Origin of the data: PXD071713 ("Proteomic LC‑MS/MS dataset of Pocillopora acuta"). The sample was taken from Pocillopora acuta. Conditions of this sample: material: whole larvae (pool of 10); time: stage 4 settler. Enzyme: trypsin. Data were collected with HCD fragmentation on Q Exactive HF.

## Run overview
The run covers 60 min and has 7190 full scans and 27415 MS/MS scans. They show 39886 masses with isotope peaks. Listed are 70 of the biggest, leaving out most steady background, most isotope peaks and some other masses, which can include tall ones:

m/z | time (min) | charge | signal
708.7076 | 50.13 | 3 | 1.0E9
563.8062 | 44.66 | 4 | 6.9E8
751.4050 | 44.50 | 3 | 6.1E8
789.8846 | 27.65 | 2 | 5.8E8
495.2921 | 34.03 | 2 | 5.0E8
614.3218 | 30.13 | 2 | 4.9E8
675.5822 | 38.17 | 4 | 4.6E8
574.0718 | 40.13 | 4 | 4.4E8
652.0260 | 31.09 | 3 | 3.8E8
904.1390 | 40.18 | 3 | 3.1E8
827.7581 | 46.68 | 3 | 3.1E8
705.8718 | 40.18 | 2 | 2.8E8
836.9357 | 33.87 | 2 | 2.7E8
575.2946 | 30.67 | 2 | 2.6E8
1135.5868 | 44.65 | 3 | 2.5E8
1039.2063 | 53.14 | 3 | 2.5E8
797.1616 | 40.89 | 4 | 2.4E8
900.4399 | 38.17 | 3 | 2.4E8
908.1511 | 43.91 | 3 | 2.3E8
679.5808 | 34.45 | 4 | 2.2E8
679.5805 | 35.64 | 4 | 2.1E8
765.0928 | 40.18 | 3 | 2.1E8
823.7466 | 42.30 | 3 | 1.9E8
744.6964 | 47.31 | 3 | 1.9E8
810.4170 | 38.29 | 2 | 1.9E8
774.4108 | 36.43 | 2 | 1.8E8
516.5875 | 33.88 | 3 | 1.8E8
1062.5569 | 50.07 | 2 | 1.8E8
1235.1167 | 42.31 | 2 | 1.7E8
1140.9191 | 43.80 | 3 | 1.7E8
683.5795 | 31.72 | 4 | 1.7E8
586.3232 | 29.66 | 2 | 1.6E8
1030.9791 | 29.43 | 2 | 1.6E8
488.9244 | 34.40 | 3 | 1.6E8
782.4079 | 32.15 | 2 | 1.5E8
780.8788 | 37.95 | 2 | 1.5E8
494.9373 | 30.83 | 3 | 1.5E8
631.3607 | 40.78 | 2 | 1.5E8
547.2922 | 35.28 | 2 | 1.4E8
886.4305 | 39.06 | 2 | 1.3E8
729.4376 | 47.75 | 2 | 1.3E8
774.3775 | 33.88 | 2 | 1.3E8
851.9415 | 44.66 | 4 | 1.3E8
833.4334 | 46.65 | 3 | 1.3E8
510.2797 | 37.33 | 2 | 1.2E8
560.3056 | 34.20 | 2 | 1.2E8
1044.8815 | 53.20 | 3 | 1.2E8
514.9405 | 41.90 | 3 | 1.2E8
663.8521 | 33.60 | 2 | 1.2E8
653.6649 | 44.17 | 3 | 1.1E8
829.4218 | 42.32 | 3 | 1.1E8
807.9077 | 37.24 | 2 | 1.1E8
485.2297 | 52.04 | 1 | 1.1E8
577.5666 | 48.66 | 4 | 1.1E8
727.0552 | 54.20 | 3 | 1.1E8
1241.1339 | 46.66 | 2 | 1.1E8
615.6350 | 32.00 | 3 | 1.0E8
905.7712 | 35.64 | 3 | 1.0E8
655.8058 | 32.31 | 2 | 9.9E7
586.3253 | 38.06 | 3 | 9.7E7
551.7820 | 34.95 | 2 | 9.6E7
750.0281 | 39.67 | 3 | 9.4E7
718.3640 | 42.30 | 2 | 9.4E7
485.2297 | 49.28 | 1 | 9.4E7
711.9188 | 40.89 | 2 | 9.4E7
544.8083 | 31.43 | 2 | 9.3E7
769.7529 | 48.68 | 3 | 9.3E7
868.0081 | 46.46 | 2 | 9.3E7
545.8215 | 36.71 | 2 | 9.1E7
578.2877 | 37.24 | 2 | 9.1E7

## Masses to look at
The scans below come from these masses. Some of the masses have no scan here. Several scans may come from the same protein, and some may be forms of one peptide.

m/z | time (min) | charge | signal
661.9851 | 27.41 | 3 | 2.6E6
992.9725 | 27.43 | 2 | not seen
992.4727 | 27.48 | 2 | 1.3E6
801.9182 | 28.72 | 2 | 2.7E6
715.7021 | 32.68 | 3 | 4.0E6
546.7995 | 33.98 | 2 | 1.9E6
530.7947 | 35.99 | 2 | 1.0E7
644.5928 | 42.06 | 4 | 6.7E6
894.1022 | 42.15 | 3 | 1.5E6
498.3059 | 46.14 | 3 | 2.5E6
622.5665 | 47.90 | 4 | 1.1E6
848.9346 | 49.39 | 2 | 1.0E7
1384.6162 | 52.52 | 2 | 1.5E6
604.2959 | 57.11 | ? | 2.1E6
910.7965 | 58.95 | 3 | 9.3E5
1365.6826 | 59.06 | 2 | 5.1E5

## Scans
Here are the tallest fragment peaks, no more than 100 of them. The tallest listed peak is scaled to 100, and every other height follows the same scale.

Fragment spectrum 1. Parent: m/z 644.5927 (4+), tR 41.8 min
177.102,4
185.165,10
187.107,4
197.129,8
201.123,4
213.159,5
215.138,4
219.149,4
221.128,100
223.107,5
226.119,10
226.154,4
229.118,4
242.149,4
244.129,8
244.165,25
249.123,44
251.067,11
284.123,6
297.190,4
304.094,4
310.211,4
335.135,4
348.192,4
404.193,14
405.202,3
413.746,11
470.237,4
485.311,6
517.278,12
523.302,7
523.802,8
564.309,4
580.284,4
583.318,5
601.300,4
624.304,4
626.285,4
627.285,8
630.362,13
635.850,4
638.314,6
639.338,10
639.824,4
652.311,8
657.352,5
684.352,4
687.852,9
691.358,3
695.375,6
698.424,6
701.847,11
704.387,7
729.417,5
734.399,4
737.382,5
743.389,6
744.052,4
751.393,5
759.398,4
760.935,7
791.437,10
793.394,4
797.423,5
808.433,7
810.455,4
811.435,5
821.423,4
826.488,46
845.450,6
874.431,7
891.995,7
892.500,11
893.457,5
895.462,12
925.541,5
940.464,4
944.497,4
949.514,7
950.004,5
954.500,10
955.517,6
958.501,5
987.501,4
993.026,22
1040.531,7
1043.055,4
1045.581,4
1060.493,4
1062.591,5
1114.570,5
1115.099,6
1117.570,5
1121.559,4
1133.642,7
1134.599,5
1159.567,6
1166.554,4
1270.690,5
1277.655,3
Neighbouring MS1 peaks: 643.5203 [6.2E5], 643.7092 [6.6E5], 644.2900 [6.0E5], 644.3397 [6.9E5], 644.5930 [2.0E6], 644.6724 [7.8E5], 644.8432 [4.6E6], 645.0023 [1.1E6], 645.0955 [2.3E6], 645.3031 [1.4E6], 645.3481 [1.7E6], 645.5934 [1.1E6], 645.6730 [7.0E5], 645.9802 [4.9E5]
Ion assignments:
- 244.17: y2+ +PK
- 404.19: y3+ +C(+57.02)
- 517.28: y4+ +I
- 630.36: y5+ +I
- 826.49: y7+ +PV
- 413.75: y7++
- 925.54: y8+ +V
- 1133.64: y10+ +AH
- 1270.69: y11+ +H
- 635.85: y11++
- 704.39: y12++ +H
- 760.94: y13++ +L
- 810.46: y14++ +V
- 892.00: y15++ +Y
- 949.51: y16++ +D
- 993.03: y17++ +S
- 695.38: y18+++ +V
- 1114.57: y20++ +GS
- 743.39: y20+++
- 249.12: b2+ +TF
- 348.19: b3+ +V
- 226.15: y2-H2O+
- 1045.58: y9-NH3+
- 523.30: y9-NH3++
- 221.13: a2+
- 185.17: internal VL-CO
- 187.11: internal SV
- 197.13: internal VP
- 213.16: internal VL
- 226.12: internal VGS-H2O
- 244.13: internal VGS
- 310.21: internal PVI
- 523.80: y9-NH3++ iso1
- 892.50: y15++ iso1
Top hit: TFVGSVSDYVLHHAHVPVIIC(+57.02)PK
Assignment confidence: very high, 99%
Source protein: UspA domain-containing protein (pdam_00013203, A0A3M6UAP3, Pocillopora damicornis)

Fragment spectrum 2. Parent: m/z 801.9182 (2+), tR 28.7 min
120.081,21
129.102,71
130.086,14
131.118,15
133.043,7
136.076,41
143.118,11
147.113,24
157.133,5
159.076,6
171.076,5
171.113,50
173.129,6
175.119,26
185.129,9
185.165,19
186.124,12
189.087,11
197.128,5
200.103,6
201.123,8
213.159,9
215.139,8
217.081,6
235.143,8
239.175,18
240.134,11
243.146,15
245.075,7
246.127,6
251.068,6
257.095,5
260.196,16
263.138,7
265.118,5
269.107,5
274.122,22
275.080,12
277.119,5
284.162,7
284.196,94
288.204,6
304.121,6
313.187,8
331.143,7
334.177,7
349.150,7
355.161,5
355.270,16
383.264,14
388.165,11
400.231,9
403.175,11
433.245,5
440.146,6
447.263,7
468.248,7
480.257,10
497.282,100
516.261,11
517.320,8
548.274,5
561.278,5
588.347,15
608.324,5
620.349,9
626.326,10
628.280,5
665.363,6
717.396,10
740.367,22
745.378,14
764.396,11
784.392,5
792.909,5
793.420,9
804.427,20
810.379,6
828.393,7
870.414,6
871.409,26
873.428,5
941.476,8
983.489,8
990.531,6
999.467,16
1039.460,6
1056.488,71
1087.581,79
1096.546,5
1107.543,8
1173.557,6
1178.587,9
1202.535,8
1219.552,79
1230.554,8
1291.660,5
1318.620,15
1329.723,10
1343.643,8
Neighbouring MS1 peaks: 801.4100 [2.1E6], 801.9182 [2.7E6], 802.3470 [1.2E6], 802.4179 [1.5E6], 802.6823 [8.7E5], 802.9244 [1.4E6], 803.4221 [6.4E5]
Ion assignments:
- 147.11: y1+ +K
- 260.20: y2+ +I
- 620.35: y5+ +C(+57.02)SI
- 990.53: y9+
- 1087.58: y10+ +P
- 1329.72: y13+ +GGK
- 665.36: y13++
- 745.38: y14++ +C(+57.02)
- 274.12: b2+ +LC(+57.02)
- 331.14: b3+ +G
- 388.17: b4+ +G
- 516.26: b5+ +K
- 870.41: b9+
- 983.49: b10+ +I
- 1230.55: b12+ +C(+57.02)S
- 1343.64: b13+ +I
- 129.10: y1-H2O+
- 130.09: y1-NH3+
- 355.27: y3-H2O+
- 246.13: a2+
- 792.91: precursor-H2O++
- 133.04: imm C(cam)
Top hit: LC(+57.02)GGKPGEAIC(+57.02)SIIK
Assignment confidence: very high, 99%
Source protein: UspA domain-containing protein (pdam_00013203, A0A3M6UAP3, Pocillopora damicornis)
Further peaks fit a co-eluting peptide: VALVYGQMNEPPGAR [z=2] - b2+ 171.11, y1+ 175.12, b3+ 284.20, b4+ 383.26, y4+ 400.23, y5+ 497.28, y6+ 626.33, y7+ 740.37, y8+ 871.41, y9+ 999.47, y10+ 1056.49, y11+ 1219.55, y12+ 1318.62

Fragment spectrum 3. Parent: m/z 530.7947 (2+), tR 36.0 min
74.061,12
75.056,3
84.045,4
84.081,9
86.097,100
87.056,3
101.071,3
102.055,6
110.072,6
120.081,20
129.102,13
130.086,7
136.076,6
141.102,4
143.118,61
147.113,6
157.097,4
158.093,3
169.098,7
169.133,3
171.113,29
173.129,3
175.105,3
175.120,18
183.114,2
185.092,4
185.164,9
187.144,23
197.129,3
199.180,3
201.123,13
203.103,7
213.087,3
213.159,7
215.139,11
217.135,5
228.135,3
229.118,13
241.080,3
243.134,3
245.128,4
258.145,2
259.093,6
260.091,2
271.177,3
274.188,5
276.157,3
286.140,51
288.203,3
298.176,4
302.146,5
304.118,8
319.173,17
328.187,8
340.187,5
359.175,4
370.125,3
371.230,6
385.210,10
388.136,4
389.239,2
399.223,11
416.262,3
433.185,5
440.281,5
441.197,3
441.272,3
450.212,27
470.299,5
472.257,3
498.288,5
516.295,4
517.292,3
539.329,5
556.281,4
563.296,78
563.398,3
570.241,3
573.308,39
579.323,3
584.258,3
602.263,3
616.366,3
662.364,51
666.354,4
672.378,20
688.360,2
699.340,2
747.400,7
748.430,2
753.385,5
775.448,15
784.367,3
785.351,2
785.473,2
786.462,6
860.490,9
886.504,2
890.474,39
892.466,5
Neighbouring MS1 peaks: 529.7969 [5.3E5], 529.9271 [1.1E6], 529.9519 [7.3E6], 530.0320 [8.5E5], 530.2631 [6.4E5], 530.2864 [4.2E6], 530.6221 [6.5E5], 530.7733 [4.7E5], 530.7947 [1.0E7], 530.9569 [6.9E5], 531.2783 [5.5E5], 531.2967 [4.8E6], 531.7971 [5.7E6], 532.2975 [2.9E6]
Ion assignments:
- 175.12: y1+ +R
- 319.17: y3+ +GS
- 450.21: y4+ +M
- 563.30: y5+ +I
- 662.36: y6+ +V
- 775.45: y7+ +L
- 890.47: y8+ +D
- 171.11: b2+ +GI
- 286.14: b3+ +D
- 399.22: b4+ +L
- 498.29: b5+ +V
- 158.09: y1-NH3+
- 302.15: y3-NH3+
- 433.19: y4-NH3+
- 143.12: a2+
- 258.15: a3+
- 371.23: a4+
- 470.30: a5+
- 185.16: internal LV-CO
- 201.12: internal ID-CO
- 213.16: internal LV
- 229.12: internal ID
- 328.19: internal DLV
- 441.27: internal IDLV
- 86.10: imm L/I
Top hit: GIDLVIMGSR
Assignment confidence: very high, 99%
Source protein: UspA domain-containing protein (pdam_00013203, A0A3M6UAP3, Pocillopora damicornis)
Further peaks fit a co-eluting peptide: TLEEEVTLVGNNLR [z=3] - b2+ 215.14, y2+ 288.20, y5+ 573.31, b5+ 602.26, y6+ 672.38, y8+ 886.50

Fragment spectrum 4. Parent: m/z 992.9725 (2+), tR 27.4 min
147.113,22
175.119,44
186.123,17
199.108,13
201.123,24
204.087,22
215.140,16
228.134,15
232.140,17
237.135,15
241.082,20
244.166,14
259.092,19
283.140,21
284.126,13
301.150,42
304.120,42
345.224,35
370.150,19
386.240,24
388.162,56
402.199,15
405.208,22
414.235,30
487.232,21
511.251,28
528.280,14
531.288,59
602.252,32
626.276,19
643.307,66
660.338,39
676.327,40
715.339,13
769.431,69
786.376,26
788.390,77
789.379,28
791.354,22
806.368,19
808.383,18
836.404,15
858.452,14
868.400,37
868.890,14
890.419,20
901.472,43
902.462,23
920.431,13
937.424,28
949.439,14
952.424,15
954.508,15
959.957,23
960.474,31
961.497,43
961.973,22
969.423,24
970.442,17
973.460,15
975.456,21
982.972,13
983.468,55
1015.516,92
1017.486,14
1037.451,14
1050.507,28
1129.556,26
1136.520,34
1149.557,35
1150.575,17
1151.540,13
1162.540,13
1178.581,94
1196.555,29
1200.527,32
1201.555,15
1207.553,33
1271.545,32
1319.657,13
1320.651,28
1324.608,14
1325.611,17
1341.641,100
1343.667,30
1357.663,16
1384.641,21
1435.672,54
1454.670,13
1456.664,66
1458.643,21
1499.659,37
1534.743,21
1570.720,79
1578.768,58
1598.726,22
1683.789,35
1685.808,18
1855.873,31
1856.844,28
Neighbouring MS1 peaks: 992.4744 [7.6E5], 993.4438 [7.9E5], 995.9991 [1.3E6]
Ion assignments:
- 175.12: y1+ +R
- 232.14: y2+ +G
- 345.22: y3+ +L
- 531.29: y5+ +GE
- 660.34: y6+ +E
- 788.39: y7+ +Q
- 901.47: y8+ +I
- 1015.52: y9+ +N
- 1178.58: y10+ +Y
- 1341.64: y11+ +Y
- 1456.66: y12+ +D
- 1570.72: y13+ +N
- 1683.79: y14+ +I
- 186.12: b2+ +KG
- 301.15: b3+ +D
- 414.24: b4+ +I
- 528.28: b5+ +N
- 643.31: b6+ +D
- 806.37: b7+ +Y
- 969.42: b8+ +Y
- 1196.56: b10+ +NI
- 1324.61: b11+ +Q
- 283.14: b3-H2O+
- 284.13: b3-NH3+
- 511.25: b5-NH3+
- 626.28: b6-NH3+
- 868.40: b15-NH3++
- 386.24: a4+
- 983.47: precursor-H2O++
- 228.13: internal IN
- 1325.61: b11+ iso1
Top hit: KGDINDYYNIQEGELGR isolated at M+1
Assignment confidence: very high, 99%
Source protein: Protein kinase domain-containing protein (pdam_00004767, A0A3M6UEQ4, Pocillopora damicornis)

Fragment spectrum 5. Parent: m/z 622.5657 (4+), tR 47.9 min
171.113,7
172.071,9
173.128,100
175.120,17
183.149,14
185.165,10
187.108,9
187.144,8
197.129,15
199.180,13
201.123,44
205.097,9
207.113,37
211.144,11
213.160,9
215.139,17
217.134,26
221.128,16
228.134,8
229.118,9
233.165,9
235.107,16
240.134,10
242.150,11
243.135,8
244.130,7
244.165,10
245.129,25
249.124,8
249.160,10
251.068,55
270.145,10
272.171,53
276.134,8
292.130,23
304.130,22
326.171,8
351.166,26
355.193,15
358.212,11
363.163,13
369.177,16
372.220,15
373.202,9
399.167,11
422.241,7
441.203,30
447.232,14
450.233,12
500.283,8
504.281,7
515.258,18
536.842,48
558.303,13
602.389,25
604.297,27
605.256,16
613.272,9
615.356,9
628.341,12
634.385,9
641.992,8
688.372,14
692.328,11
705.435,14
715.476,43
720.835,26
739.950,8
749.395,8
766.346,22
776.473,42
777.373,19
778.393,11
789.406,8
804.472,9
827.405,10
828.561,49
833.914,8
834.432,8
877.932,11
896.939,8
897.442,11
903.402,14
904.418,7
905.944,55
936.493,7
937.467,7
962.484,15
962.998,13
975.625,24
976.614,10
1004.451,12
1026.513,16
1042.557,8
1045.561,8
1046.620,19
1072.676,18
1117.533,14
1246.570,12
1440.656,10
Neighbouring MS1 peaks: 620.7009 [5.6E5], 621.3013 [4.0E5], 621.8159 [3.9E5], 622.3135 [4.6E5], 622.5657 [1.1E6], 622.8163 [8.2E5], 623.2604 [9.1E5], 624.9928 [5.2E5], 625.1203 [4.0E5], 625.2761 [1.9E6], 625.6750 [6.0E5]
Ion assignments:
- 175.12: y1+ +R
- 447.23: y4+ +NTG
- 766.35: y7+ +GFD
- 903.40: y8+ +H
- 1004.45: y9+ +T
- 1117.53: y10+ +L
- 1246.57: y11+ +E
- 692.33: y12++ +H
- 1440.66: y13+ +G
- 720.84: y13++
- 777.37: y14++ +L
- 833.91: y15++ +I
- 905.94: y17++ +GS
- 604.30: y17+++
- 962.48: y18++ +I
- 641.99: y18+++
- 1026.51: y20++ +GA
- 201.12: b2+ +SL
- 963.00: b19++
- 896.94: y17-H2O++
- 270.15: b3-H2O+
- 173.13: a2+
- 242.15: internal GAI
- 276.13: internal FGA
- 292.13: internal SFG
- 363.16: internal SFGA
- 897.44: y17-H2O++ iso1
Top hit: SLSFGAIGSILGHELTHGFDNTGR isolated at M+1
Assignment confidence: very high, 99%
Source protein: Endothelin-converting enzyme 1 (pdam_00004275, A0A3M6T8R3, Pocillopora damicornis)

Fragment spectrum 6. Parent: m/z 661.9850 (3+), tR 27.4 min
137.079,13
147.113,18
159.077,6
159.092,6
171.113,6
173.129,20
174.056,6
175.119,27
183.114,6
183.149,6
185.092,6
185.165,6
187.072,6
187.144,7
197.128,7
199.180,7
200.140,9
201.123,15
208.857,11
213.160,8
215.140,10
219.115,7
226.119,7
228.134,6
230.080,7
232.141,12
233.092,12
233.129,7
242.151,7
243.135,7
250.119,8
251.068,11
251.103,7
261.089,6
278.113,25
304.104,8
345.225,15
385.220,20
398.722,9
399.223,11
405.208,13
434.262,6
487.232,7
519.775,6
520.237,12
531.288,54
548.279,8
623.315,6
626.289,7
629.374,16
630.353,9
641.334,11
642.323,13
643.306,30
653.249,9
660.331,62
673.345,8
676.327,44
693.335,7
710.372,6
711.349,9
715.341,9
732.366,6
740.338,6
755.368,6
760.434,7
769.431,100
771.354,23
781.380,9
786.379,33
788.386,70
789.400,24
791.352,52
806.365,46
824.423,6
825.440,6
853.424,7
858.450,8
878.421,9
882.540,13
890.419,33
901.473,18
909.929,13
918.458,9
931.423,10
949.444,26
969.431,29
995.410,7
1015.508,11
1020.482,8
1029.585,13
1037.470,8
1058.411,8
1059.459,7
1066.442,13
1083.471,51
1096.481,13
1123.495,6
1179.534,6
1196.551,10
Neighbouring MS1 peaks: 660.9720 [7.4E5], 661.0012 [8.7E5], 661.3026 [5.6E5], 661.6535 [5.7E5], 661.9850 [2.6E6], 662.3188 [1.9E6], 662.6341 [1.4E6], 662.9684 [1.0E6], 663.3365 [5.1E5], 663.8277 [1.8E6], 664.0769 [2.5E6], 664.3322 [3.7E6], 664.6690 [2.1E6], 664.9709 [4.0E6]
Ion assignments:
- 175.12: y1+ +R
- 232.14: y2+ +G
- 345.23: y3+ +L
- 531.29: y5+ +GE
- 660.33: y6+ +E
- 788.39: y7+ +Q
- 901.47: y8+ +I
- 1015.51: y9+ +N
- 643.31: b6+
- 806.37: b7+ +Y
- 969.43: b8+ +Y
- 1083.47: b9+ +N
- 1196.55: b10+ +I
- 642.32: y6-H2O+
- 771.35: y7-NH3+
- 1066.44: b9-NH3+
- 1179.53: b10-NH3+
Top hit: KGDINDYYNIQEGELGR
Assignment confidence: very high, 99%
Source protein: Protein kinase domain-containing protein (pdam_00004767, A0A3M6UEQ4, Pocillopora damicornis)

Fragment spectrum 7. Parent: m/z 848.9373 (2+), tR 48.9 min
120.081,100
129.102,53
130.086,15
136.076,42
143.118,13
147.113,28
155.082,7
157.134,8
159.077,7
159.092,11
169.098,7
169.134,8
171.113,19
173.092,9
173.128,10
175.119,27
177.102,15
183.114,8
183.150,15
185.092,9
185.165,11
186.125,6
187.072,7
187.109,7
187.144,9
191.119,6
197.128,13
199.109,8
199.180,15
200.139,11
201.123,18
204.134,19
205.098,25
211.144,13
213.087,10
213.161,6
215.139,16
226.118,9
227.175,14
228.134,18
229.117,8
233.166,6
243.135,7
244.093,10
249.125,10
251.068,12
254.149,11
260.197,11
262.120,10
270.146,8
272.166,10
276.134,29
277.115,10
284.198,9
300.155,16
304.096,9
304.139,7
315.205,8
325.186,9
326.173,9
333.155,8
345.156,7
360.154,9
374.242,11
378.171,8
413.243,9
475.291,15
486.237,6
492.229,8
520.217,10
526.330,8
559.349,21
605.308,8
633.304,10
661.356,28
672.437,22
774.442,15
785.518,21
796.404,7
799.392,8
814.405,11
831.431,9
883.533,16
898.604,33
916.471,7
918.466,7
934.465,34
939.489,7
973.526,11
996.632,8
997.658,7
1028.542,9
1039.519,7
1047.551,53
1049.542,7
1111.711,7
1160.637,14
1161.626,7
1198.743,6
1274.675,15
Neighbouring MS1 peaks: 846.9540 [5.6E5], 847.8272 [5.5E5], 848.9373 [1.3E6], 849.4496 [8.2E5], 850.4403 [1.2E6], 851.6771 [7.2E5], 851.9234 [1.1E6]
Ion assignments:
- 147.11: y1+ +K
- 204.13: y2+ +G
- 374.24: y4+ +GI
- 475.29: y5+ +T
- 661.36: y7+ +GE
- 774.44: y8+ +I
- 934.47: y9+ +C(+57.02)
- 1047.55: y10+ +L
- 1160.64: y11+ +I
- 1274.68: y12+ +N
- 205.10: b2+ +GF
- 276.13: b3+ +A
- 129.10: y1-H2O+
- 130.09: y1-NH3+
- 186.13: y2-H2O+
- 187.11: y2-NH3+
- 916.47: y9-H2O+
- 520.22: b5-NH3+
- 633.30: b6-NH3+
- 177.10: a2+
- 228.13: internal GIG
- 300.16: internal IGE
- 333.16: internal AFN
- 120.08: imm F
Top hit: GFAFNILC(+57.02)IGETGIGK
Assignment confidence: very high, 99%
Source protein: Septin (pdam_00021392, A0A3M6UXL2, Pocillopora damicornis)

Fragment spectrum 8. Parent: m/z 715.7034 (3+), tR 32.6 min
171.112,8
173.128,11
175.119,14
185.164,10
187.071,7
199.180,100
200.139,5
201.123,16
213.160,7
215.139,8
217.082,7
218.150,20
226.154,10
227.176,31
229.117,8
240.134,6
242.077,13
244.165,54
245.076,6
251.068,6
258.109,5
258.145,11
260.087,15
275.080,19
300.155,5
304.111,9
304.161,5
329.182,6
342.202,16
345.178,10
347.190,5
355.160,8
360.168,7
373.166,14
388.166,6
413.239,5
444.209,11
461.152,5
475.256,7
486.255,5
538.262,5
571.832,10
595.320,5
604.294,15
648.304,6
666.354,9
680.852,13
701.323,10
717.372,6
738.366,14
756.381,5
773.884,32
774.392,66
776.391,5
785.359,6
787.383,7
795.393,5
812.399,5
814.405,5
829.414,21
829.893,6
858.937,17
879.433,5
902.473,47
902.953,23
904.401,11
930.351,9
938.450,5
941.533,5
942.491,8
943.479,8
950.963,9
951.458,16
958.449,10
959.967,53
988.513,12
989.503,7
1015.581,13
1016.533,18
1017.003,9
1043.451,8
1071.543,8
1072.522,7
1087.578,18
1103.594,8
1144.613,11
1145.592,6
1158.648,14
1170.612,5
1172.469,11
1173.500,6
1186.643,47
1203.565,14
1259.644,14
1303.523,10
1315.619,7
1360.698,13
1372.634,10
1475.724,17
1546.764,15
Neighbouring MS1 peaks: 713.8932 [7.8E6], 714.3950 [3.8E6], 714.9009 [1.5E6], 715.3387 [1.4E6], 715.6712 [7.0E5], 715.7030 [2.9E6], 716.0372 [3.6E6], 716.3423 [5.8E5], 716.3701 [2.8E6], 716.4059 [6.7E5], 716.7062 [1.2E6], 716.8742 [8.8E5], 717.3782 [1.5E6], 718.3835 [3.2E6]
Ion assignments:
- 218.15: y2+ +AK
- 347.19: y3+ +E
- 475.26: y4+ +Q
- 604.29: y5+ +E
- 717.37: y6+ +I
- 774.39: y7+ +G
- 1015.58: y9+ +IK
- 1144.61: y10+ +E
- 1259.64: y11+ +D
- 1360.70: y12+ +T
- 680.85: y12++
- 1475.72: y13+ +D
- 738.37: y13++
- 1546.76: y14+ +A
- 773.88: y14++
- 858.94: y16++ +GL
- 959.97: y18++ +DS
- 227.18: b2+ +LL
- 342.20: b3+ +D
- 486.26: b5+ +SG
- 200.14: y2-H2O+
- 201.12: y2-NH3+
- 329.18: y3-H2O+
- 756.38: y7-H2O+
- 950.96: y18-H2O++
- 951.46: y18-NH3++
- 199.18: a2+
- 171.11: internal GL
- 187.07: internal AD
- 217.08: internal DT
- 229.12: internal LD
- 240.13: internal SGL-H2O
- 242.08: internal DSG-H2O
- 245.08: internal DE
- 258.11: internal EQ
- 258.15: internal SGL
- 260.09: internal DSG
- 300.16: internal LAD
- 461.15: internal DTDE
Top hit: LLDSGLADTDEIKGIEQEAK
Assignment confidence: very high, 99%
Source protein: Pyruvate dehydrogenase E1 component subunit alpha (pdam_00020215, A0A3M6UH40, Pocillopora damicornis)

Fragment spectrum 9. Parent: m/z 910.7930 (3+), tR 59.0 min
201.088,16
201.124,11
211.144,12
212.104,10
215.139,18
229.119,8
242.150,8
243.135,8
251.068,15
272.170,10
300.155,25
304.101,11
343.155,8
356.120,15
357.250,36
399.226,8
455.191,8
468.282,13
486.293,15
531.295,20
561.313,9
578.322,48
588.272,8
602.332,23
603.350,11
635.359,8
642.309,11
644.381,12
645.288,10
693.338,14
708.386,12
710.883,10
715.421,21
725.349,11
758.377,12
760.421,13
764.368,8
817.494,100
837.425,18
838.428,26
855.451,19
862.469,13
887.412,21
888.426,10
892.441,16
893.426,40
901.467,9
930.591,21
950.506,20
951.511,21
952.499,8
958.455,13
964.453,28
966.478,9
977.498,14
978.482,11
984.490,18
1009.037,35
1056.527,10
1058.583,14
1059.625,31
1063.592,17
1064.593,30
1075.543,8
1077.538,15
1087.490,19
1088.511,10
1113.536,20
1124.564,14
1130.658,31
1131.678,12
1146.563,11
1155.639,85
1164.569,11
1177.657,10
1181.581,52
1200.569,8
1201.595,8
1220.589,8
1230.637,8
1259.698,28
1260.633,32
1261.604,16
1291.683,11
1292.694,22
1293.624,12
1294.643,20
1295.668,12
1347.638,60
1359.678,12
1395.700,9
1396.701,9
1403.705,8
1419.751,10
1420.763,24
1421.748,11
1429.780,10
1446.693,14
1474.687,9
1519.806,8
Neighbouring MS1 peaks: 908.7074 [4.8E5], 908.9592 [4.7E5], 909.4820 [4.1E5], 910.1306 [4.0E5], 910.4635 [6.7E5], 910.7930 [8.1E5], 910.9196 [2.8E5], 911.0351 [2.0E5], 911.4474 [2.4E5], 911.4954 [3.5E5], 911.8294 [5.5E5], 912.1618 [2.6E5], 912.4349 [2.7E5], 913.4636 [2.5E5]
Ion assignments:
- 357.25: y3+ +PLK
- 486.29: y4+ +E
- 862.47: y7+ +NYV
- 977.50: y8+ +D
- 1124.56: y9+ +F
- 1181.58: y10+ +G
- 215.14: b2+ +TI
- 468.28: y4-H2O+
- 1164.57: y10-NH3+
- 725.35: b7-H2O+
- 838.43: b8-H2O+
Top hit: TINGEDILFAMQTLGFDNYVEPLK isolated at M+2
Assignment confidence: high, 90%
Source protein: Nuclear transcription factor Y subunit beta (pdam_00019064, A0A3M6UEH8, Pocillopora damicornis)

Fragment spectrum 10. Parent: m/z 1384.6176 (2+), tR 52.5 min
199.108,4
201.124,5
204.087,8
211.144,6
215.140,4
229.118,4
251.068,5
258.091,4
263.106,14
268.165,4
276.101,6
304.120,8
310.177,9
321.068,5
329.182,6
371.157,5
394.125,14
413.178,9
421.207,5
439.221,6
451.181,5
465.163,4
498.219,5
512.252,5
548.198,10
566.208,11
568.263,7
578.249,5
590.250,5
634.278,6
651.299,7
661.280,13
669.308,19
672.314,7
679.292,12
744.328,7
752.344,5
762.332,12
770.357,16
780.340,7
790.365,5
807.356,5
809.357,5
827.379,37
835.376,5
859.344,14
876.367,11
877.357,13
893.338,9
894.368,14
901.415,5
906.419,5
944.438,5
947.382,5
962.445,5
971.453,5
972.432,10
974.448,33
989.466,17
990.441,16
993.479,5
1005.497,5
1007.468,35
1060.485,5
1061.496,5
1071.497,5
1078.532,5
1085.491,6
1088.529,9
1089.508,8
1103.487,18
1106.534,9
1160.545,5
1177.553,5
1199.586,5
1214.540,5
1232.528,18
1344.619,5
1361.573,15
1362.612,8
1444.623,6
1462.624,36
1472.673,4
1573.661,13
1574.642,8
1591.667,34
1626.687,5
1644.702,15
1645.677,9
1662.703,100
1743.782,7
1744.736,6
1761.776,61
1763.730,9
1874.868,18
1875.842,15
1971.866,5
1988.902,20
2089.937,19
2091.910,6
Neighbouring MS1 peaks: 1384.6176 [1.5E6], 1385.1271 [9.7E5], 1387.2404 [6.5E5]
Ion assignments:
- 310.18: y2+ +YK
- 439.22: y3+ +E
- 568.26: y4+ +E
- 669.31: y5+ +T
- 770.36: y6+ +T
- 827.38: y7+ +G
- 974.45: y8+ +F
- 1103.49: y9+ +E
- 1232.53: y10+ +E
- 1361.57: y11+ +E
- 1462.62: y12+ +T
- 1591.67: y13+ +E
- 1662.70: y14+ +A
- 1761.78: y15+ +V
- 1874.87: y16+ +L
- 1988.90: y17+ +N
- 2089.94: y18+ +T
- 451.18: b4+
- 566.21: b5+ +D
- 679.29: b6+ +L
- 780.34: b7+ +T
- 1007.47: b9+ +NL
- 1106.53: b10+ +V
- 421.21: y3-H2O+
- 651.30: y5-H2O+
- 752.34: y6-H2O+
- 809.36: y7-H2O+
- 1085.49: y9-H2O+
- 1444.62: y12-H2O+
- 1573.66: y13-H2O+
- 1574.64: y13-NH3+
- 1644.70: y14-H2O+
- 1645.68: y14-NH3+
- 1744.74: y15-NH3+
- 1971.87: y17-NH3+
- 548.20: b5-H2O+
- 661.28: b6-H2O+
- 762.33: b7-H2O+
- 876.37: b8-H2O+
- 877.36: b8-NH3+
- 989.47: b9-H2O+
- 990.44: b9-NH3+
- 1088.53: b10-H2O+
- 1089.51: b10-NH3+
- 1160.55: b11-NH3+
- 201.12: internal DL-CO
- 215.14: internal LT
- 229.12: internal DL
- 329.18: internal LTN
- 394.13: internal YDD
- 465.16: internal AYDD
Top hit: TAYDDLTNLVAETEEEFGTTEEYK
Assignment confidence: very high, 99%
Source protein: Tubulin-specific chaperone A (pdam_00004743, A0A3M6UEM3, Pocillopora damicornis)

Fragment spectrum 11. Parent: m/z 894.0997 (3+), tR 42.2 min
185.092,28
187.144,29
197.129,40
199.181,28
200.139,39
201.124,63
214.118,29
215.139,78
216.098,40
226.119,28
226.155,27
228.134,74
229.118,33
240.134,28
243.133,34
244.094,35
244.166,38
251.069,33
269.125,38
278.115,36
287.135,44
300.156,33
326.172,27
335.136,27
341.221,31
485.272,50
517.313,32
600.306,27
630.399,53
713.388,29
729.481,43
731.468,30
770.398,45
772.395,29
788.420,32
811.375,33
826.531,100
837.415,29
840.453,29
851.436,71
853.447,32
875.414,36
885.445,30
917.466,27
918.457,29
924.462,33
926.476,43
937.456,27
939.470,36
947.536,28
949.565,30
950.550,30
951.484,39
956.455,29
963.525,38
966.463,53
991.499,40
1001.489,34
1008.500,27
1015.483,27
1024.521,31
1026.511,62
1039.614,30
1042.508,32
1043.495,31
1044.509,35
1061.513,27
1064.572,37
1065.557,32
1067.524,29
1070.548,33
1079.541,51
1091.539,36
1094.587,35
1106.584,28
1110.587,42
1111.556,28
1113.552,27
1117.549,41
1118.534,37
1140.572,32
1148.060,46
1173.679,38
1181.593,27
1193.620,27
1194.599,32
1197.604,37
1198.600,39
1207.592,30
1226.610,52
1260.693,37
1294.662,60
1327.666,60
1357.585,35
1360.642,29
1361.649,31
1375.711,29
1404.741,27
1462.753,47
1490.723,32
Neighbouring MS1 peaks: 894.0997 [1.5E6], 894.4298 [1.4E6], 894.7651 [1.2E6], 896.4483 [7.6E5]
Ion assignments:
- 244.17: y2+ +PK
- 341.22: y3+ +P
- 485.27: y5+ +SG
- 600.31: y6+ +D
- 713.39: y7+ +L
- 963.53: y9+ +HL
- 1173.68: y11+ +PL
- 1260.69: y12+ +S
- 1375.71: y13+ +D
- 1462.75: y14+ +S
- 788.42: y15++ +L
- 926.48: y17++ +FE
- 1026.51: y19++ +AE
- 1148.06: y21++ +NE
- 1197.60: y22++ +V
- 287.14: b3+ +ASQ
- 226.16: y2-H2O+
- 917.47: y17-H2O++
- 269.13: b3-H2O+
Top hit: ASQVNEAEFELSDSPLHLLDSGPPK
Assignment confidence: high, 90%
Source protein: Pyruvate dehydrogenase E1 component subunit alpha (pdam_00020215, A0A3M6UH40, Pocillopora damicornis)

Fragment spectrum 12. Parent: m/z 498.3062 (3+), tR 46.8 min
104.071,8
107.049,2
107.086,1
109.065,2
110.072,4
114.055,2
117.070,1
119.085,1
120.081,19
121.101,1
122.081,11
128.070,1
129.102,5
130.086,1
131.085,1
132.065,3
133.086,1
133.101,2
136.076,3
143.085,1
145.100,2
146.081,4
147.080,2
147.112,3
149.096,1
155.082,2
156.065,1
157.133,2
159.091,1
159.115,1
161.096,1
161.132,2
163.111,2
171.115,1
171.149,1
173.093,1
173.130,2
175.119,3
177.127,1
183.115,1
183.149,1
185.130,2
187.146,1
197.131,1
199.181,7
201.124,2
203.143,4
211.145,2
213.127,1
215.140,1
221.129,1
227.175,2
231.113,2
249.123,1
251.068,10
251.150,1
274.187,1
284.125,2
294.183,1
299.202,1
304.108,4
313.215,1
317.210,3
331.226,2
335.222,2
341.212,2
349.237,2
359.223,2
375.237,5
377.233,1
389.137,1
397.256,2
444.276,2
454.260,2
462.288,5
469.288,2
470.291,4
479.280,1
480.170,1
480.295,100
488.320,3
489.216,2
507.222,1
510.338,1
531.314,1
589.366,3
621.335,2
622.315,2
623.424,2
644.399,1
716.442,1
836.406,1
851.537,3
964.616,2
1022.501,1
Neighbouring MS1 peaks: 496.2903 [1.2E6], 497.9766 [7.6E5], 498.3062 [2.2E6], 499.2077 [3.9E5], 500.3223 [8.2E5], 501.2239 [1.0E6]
Ion assignments:
- 147.11: y1+ +K
- 397.26: y3+ +HL
- 510.34: y4+ +L
- 623.42: y5+ +L
- 851.54: y7+ +DI
- 964.62: y8+ +I
- 227.18: b2+ +II
- 129.10: y1-H2O+
- 130.09: y1-NH3+
- 199.18: a2+
- 110.07: imm H
Top hit: IIATEIDILLHLK isolated at M+1
Assignment confidence: moderate, 75%
Source protein: Protein kinase domain-containing protein (pdam_00004767, A0A3M6UEQ4, Pocillopora damicornis), if the peptide is right

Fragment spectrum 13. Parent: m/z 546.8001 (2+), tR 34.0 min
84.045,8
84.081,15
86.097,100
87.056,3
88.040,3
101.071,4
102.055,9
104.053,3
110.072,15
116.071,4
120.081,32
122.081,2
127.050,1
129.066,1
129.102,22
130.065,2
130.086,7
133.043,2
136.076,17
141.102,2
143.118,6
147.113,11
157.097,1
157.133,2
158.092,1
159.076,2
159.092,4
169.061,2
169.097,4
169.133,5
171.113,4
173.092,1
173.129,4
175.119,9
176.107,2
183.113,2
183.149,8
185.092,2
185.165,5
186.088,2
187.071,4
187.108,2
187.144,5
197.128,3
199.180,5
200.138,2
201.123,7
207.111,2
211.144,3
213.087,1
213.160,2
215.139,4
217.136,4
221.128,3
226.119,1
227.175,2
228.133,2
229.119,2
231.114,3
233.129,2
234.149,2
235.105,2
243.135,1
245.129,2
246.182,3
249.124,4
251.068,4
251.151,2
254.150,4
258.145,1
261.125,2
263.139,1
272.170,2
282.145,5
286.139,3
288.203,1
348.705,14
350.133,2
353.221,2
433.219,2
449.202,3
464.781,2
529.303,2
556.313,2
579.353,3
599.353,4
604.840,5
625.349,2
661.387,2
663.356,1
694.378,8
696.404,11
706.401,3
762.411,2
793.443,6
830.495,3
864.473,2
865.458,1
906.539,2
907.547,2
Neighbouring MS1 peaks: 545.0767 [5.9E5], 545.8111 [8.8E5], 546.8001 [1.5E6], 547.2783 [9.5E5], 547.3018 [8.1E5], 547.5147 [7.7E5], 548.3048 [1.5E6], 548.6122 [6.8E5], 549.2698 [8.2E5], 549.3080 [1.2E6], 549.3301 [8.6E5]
Ion assignments:
- 147.11: y1+ +K
- 246.18: y2+ +V
- 579.35: y5+ +SFV
- 694.38: y6+ +D
- 793.44: y7+ +V
- 906.54: y8+ +I
- 187.07: b2+ +EG
- 129.10: y1-H2O+
- 130.09: y1-NH3+
- 169.06: b2-H2O+
- 282.15: b3-H2O+
- 102.06: a1+
- 159.08: a2+
- 350.13: internal DSF
- 449.20: internal VDSF
- 84.05: imm E-H2O
- 84.08: imm K-NH3
- 86.10: imm L/I
- 88.04: imm D
- 120.08: imm F
- 907.55: y8+ iso1
Top hit: EGIVDSFVVK
Assignment confidence: very high, 99%
Source protein: Glycylpeptide N-tetradecanoyltransferase (pdam_00018601, A0A3M6UMD0, Pocillopora damicornis)

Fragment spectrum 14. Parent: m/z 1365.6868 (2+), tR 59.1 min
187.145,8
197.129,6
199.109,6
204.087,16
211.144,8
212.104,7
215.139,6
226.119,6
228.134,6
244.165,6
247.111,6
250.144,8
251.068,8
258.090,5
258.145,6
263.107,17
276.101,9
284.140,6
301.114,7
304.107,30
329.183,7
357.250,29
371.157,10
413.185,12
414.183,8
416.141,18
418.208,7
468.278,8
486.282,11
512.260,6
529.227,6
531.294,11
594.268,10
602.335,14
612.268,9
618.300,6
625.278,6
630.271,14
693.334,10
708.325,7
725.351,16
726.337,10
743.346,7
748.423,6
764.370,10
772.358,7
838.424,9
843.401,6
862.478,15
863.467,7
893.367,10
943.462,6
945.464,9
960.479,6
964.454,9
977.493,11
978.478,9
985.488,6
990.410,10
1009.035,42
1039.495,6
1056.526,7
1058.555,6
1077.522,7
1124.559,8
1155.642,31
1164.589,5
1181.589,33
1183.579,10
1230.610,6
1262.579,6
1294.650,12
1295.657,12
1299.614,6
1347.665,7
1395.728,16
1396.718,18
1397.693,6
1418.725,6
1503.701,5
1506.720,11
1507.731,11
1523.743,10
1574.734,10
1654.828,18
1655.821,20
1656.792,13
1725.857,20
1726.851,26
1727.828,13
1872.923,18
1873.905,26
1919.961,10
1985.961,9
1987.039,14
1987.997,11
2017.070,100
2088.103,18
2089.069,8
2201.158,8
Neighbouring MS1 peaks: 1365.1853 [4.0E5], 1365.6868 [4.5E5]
Ion assignments:
- 357.25: y3+ +PLK
- 748.42: y6+ +YVE
- 862.48: y7+ +N
- 977.49: y8+ +D
- 1124.56: y9+ +F
- 1181.59: y10+ +G
- 1294.65: y11+ +L
- 1395.73: y12+ +T
- 1654.83: y14+ +MQ
- 1725.86: y15+ +A
- 1872.92: y16+ +F
- 215.14: b2+ +TI
- 329.18: b3+ +N
- 630.27: b6+ +GED
- 743.35: b7+ +I
- 468.28: y4-H2O+
- 960.48: y8-NH3+
- 197.13: b2-H2O+
- 612.27: b6-H2O+
- 725.35: b7-H2O+
- 726.34: b7-NH3+
- 838.42: b8-H2O+
- 985.49: b9-H2O+
- 1056.53: b10-H2O+
- 187.15: a2+
- 301.11: internal NGE
- 416.14: internal NGED
- 1295.66: y11+ iso1
- 1655.82: y14+ iso1
- 1726.85: y15+ iso1
Top hit: TINGEDILFAMQTLGFDNYVEPLK isolated at M+2
Assignment confidence: very high, 98%
Source protein: Nuclear transcription factor Y subunit beta (pdam_00019064, A0A3M6UEH8, Pocillopora damicornis)

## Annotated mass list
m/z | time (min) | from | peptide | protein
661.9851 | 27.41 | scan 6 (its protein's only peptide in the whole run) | KGDINDYYNIQEGELGR | Protein kinase domain-containing protein (A0A3M6UEQ4) (rests on one peptide)
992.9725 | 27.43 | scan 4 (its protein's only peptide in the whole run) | KGDINDYYNIQEGELGR isolated at M+1 | Protein kinase domain-containing protein (A0A3M6UEQ4) (rests on one peptide)
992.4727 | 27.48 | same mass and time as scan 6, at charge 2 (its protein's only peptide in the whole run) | KGDINDYYNIQEGELGR | Protein kinase domain-containing protein (A0A3M6UEQ4) (rests on one peptide)
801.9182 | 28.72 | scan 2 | LC(+57.02)GGKPGEAIC(+57.02)SIIK | UspA domain-containing protein (A0A3M6UAP3)
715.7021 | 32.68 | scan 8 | LLDSGLADTDEIKGIEQEAK | Pyruvate dehydrogenase E1 component subunit alpha (A0A3M6UH40)
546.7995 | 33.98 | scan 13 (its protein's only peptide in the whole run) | EGIVDSFVVK | Glycylpeptide N-tetradecanoyltransferase (A0A3M6UMD0) (rests on one peptide)
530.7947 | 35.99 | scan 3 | GIDLVIMGSR | UspA domain-containing protein (A0A3M6UAP3)
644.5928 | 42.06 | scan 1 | TFVGSVSDYVLHHAHVPVIIC(+57.02)PK | UspA domain-containing protein (A0A3M6UAP3)
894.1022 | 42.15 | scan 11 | ASQVNEAEFELSDSPLHLLDSGPPK | Pyruvate dehydrogenase E1 component subunit alpha (A0A3M6UH40)
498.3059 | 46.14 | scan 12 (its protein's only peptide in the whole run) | IIATEIDILLHLK isolated at M+1 (uncertain) | Protein kinase domain-containing protein (A0A3M6UEQ4), if the peptide is right (rests on one peptide)
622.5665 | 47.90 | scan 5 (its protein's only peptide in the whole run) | SLSFGAIGSILGHELTHGFDNTGR isolated at M+1 | Endothelin-converting enzyme 1 (A0A3M6T8R3) (rests on one peptide)
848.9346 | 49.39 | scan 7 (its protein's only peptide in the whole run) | GFAFNILC(+57.02)IGETGIGK | Septin (A0A3M6UXL2) (rests on one peptide)
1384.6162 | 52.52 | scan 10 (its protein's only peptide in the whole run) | TAYDDLTNLVAETEEEFGTTEEYK | Tubulin-specific chaperone A (A0A3M6UEM3) (rests on one peptide)
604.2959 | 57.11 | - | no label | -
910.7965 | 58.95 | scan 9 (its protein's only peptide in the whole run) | TINGEDILFAMQTLGFDNYVEPLK isolated at M+2 | Nuclear transcription factor Y subunit beta (A0A3M6UEH8) (rests on one peptide)
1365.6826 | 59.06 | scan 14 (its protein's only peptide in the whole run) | TINGEDILFAMQTLGFDNYVEPLK isolated at M+2 | Nuclear transcription factor Y subunit beta (A0A3M6UEH8) (rests on one peptide)

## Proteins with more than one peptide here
- Scans 1, 2 and 3: 3 peptides of UspA domain-containing protein (pdam_00013203, A0A3M6UAP3, Pocillopora damicornis). These scans cover residues 108-122, 125-134 and 142-164 of its 165 residues.
- Scans 8 and 11: 2 peptides of Pyruvate dehydrogenase E1 component subunit alpha (pdam_00020215, A0A3M6UH40, Pocillopora damicornis). These scans cover residues 30-54 and 326-345 of its 393 residues.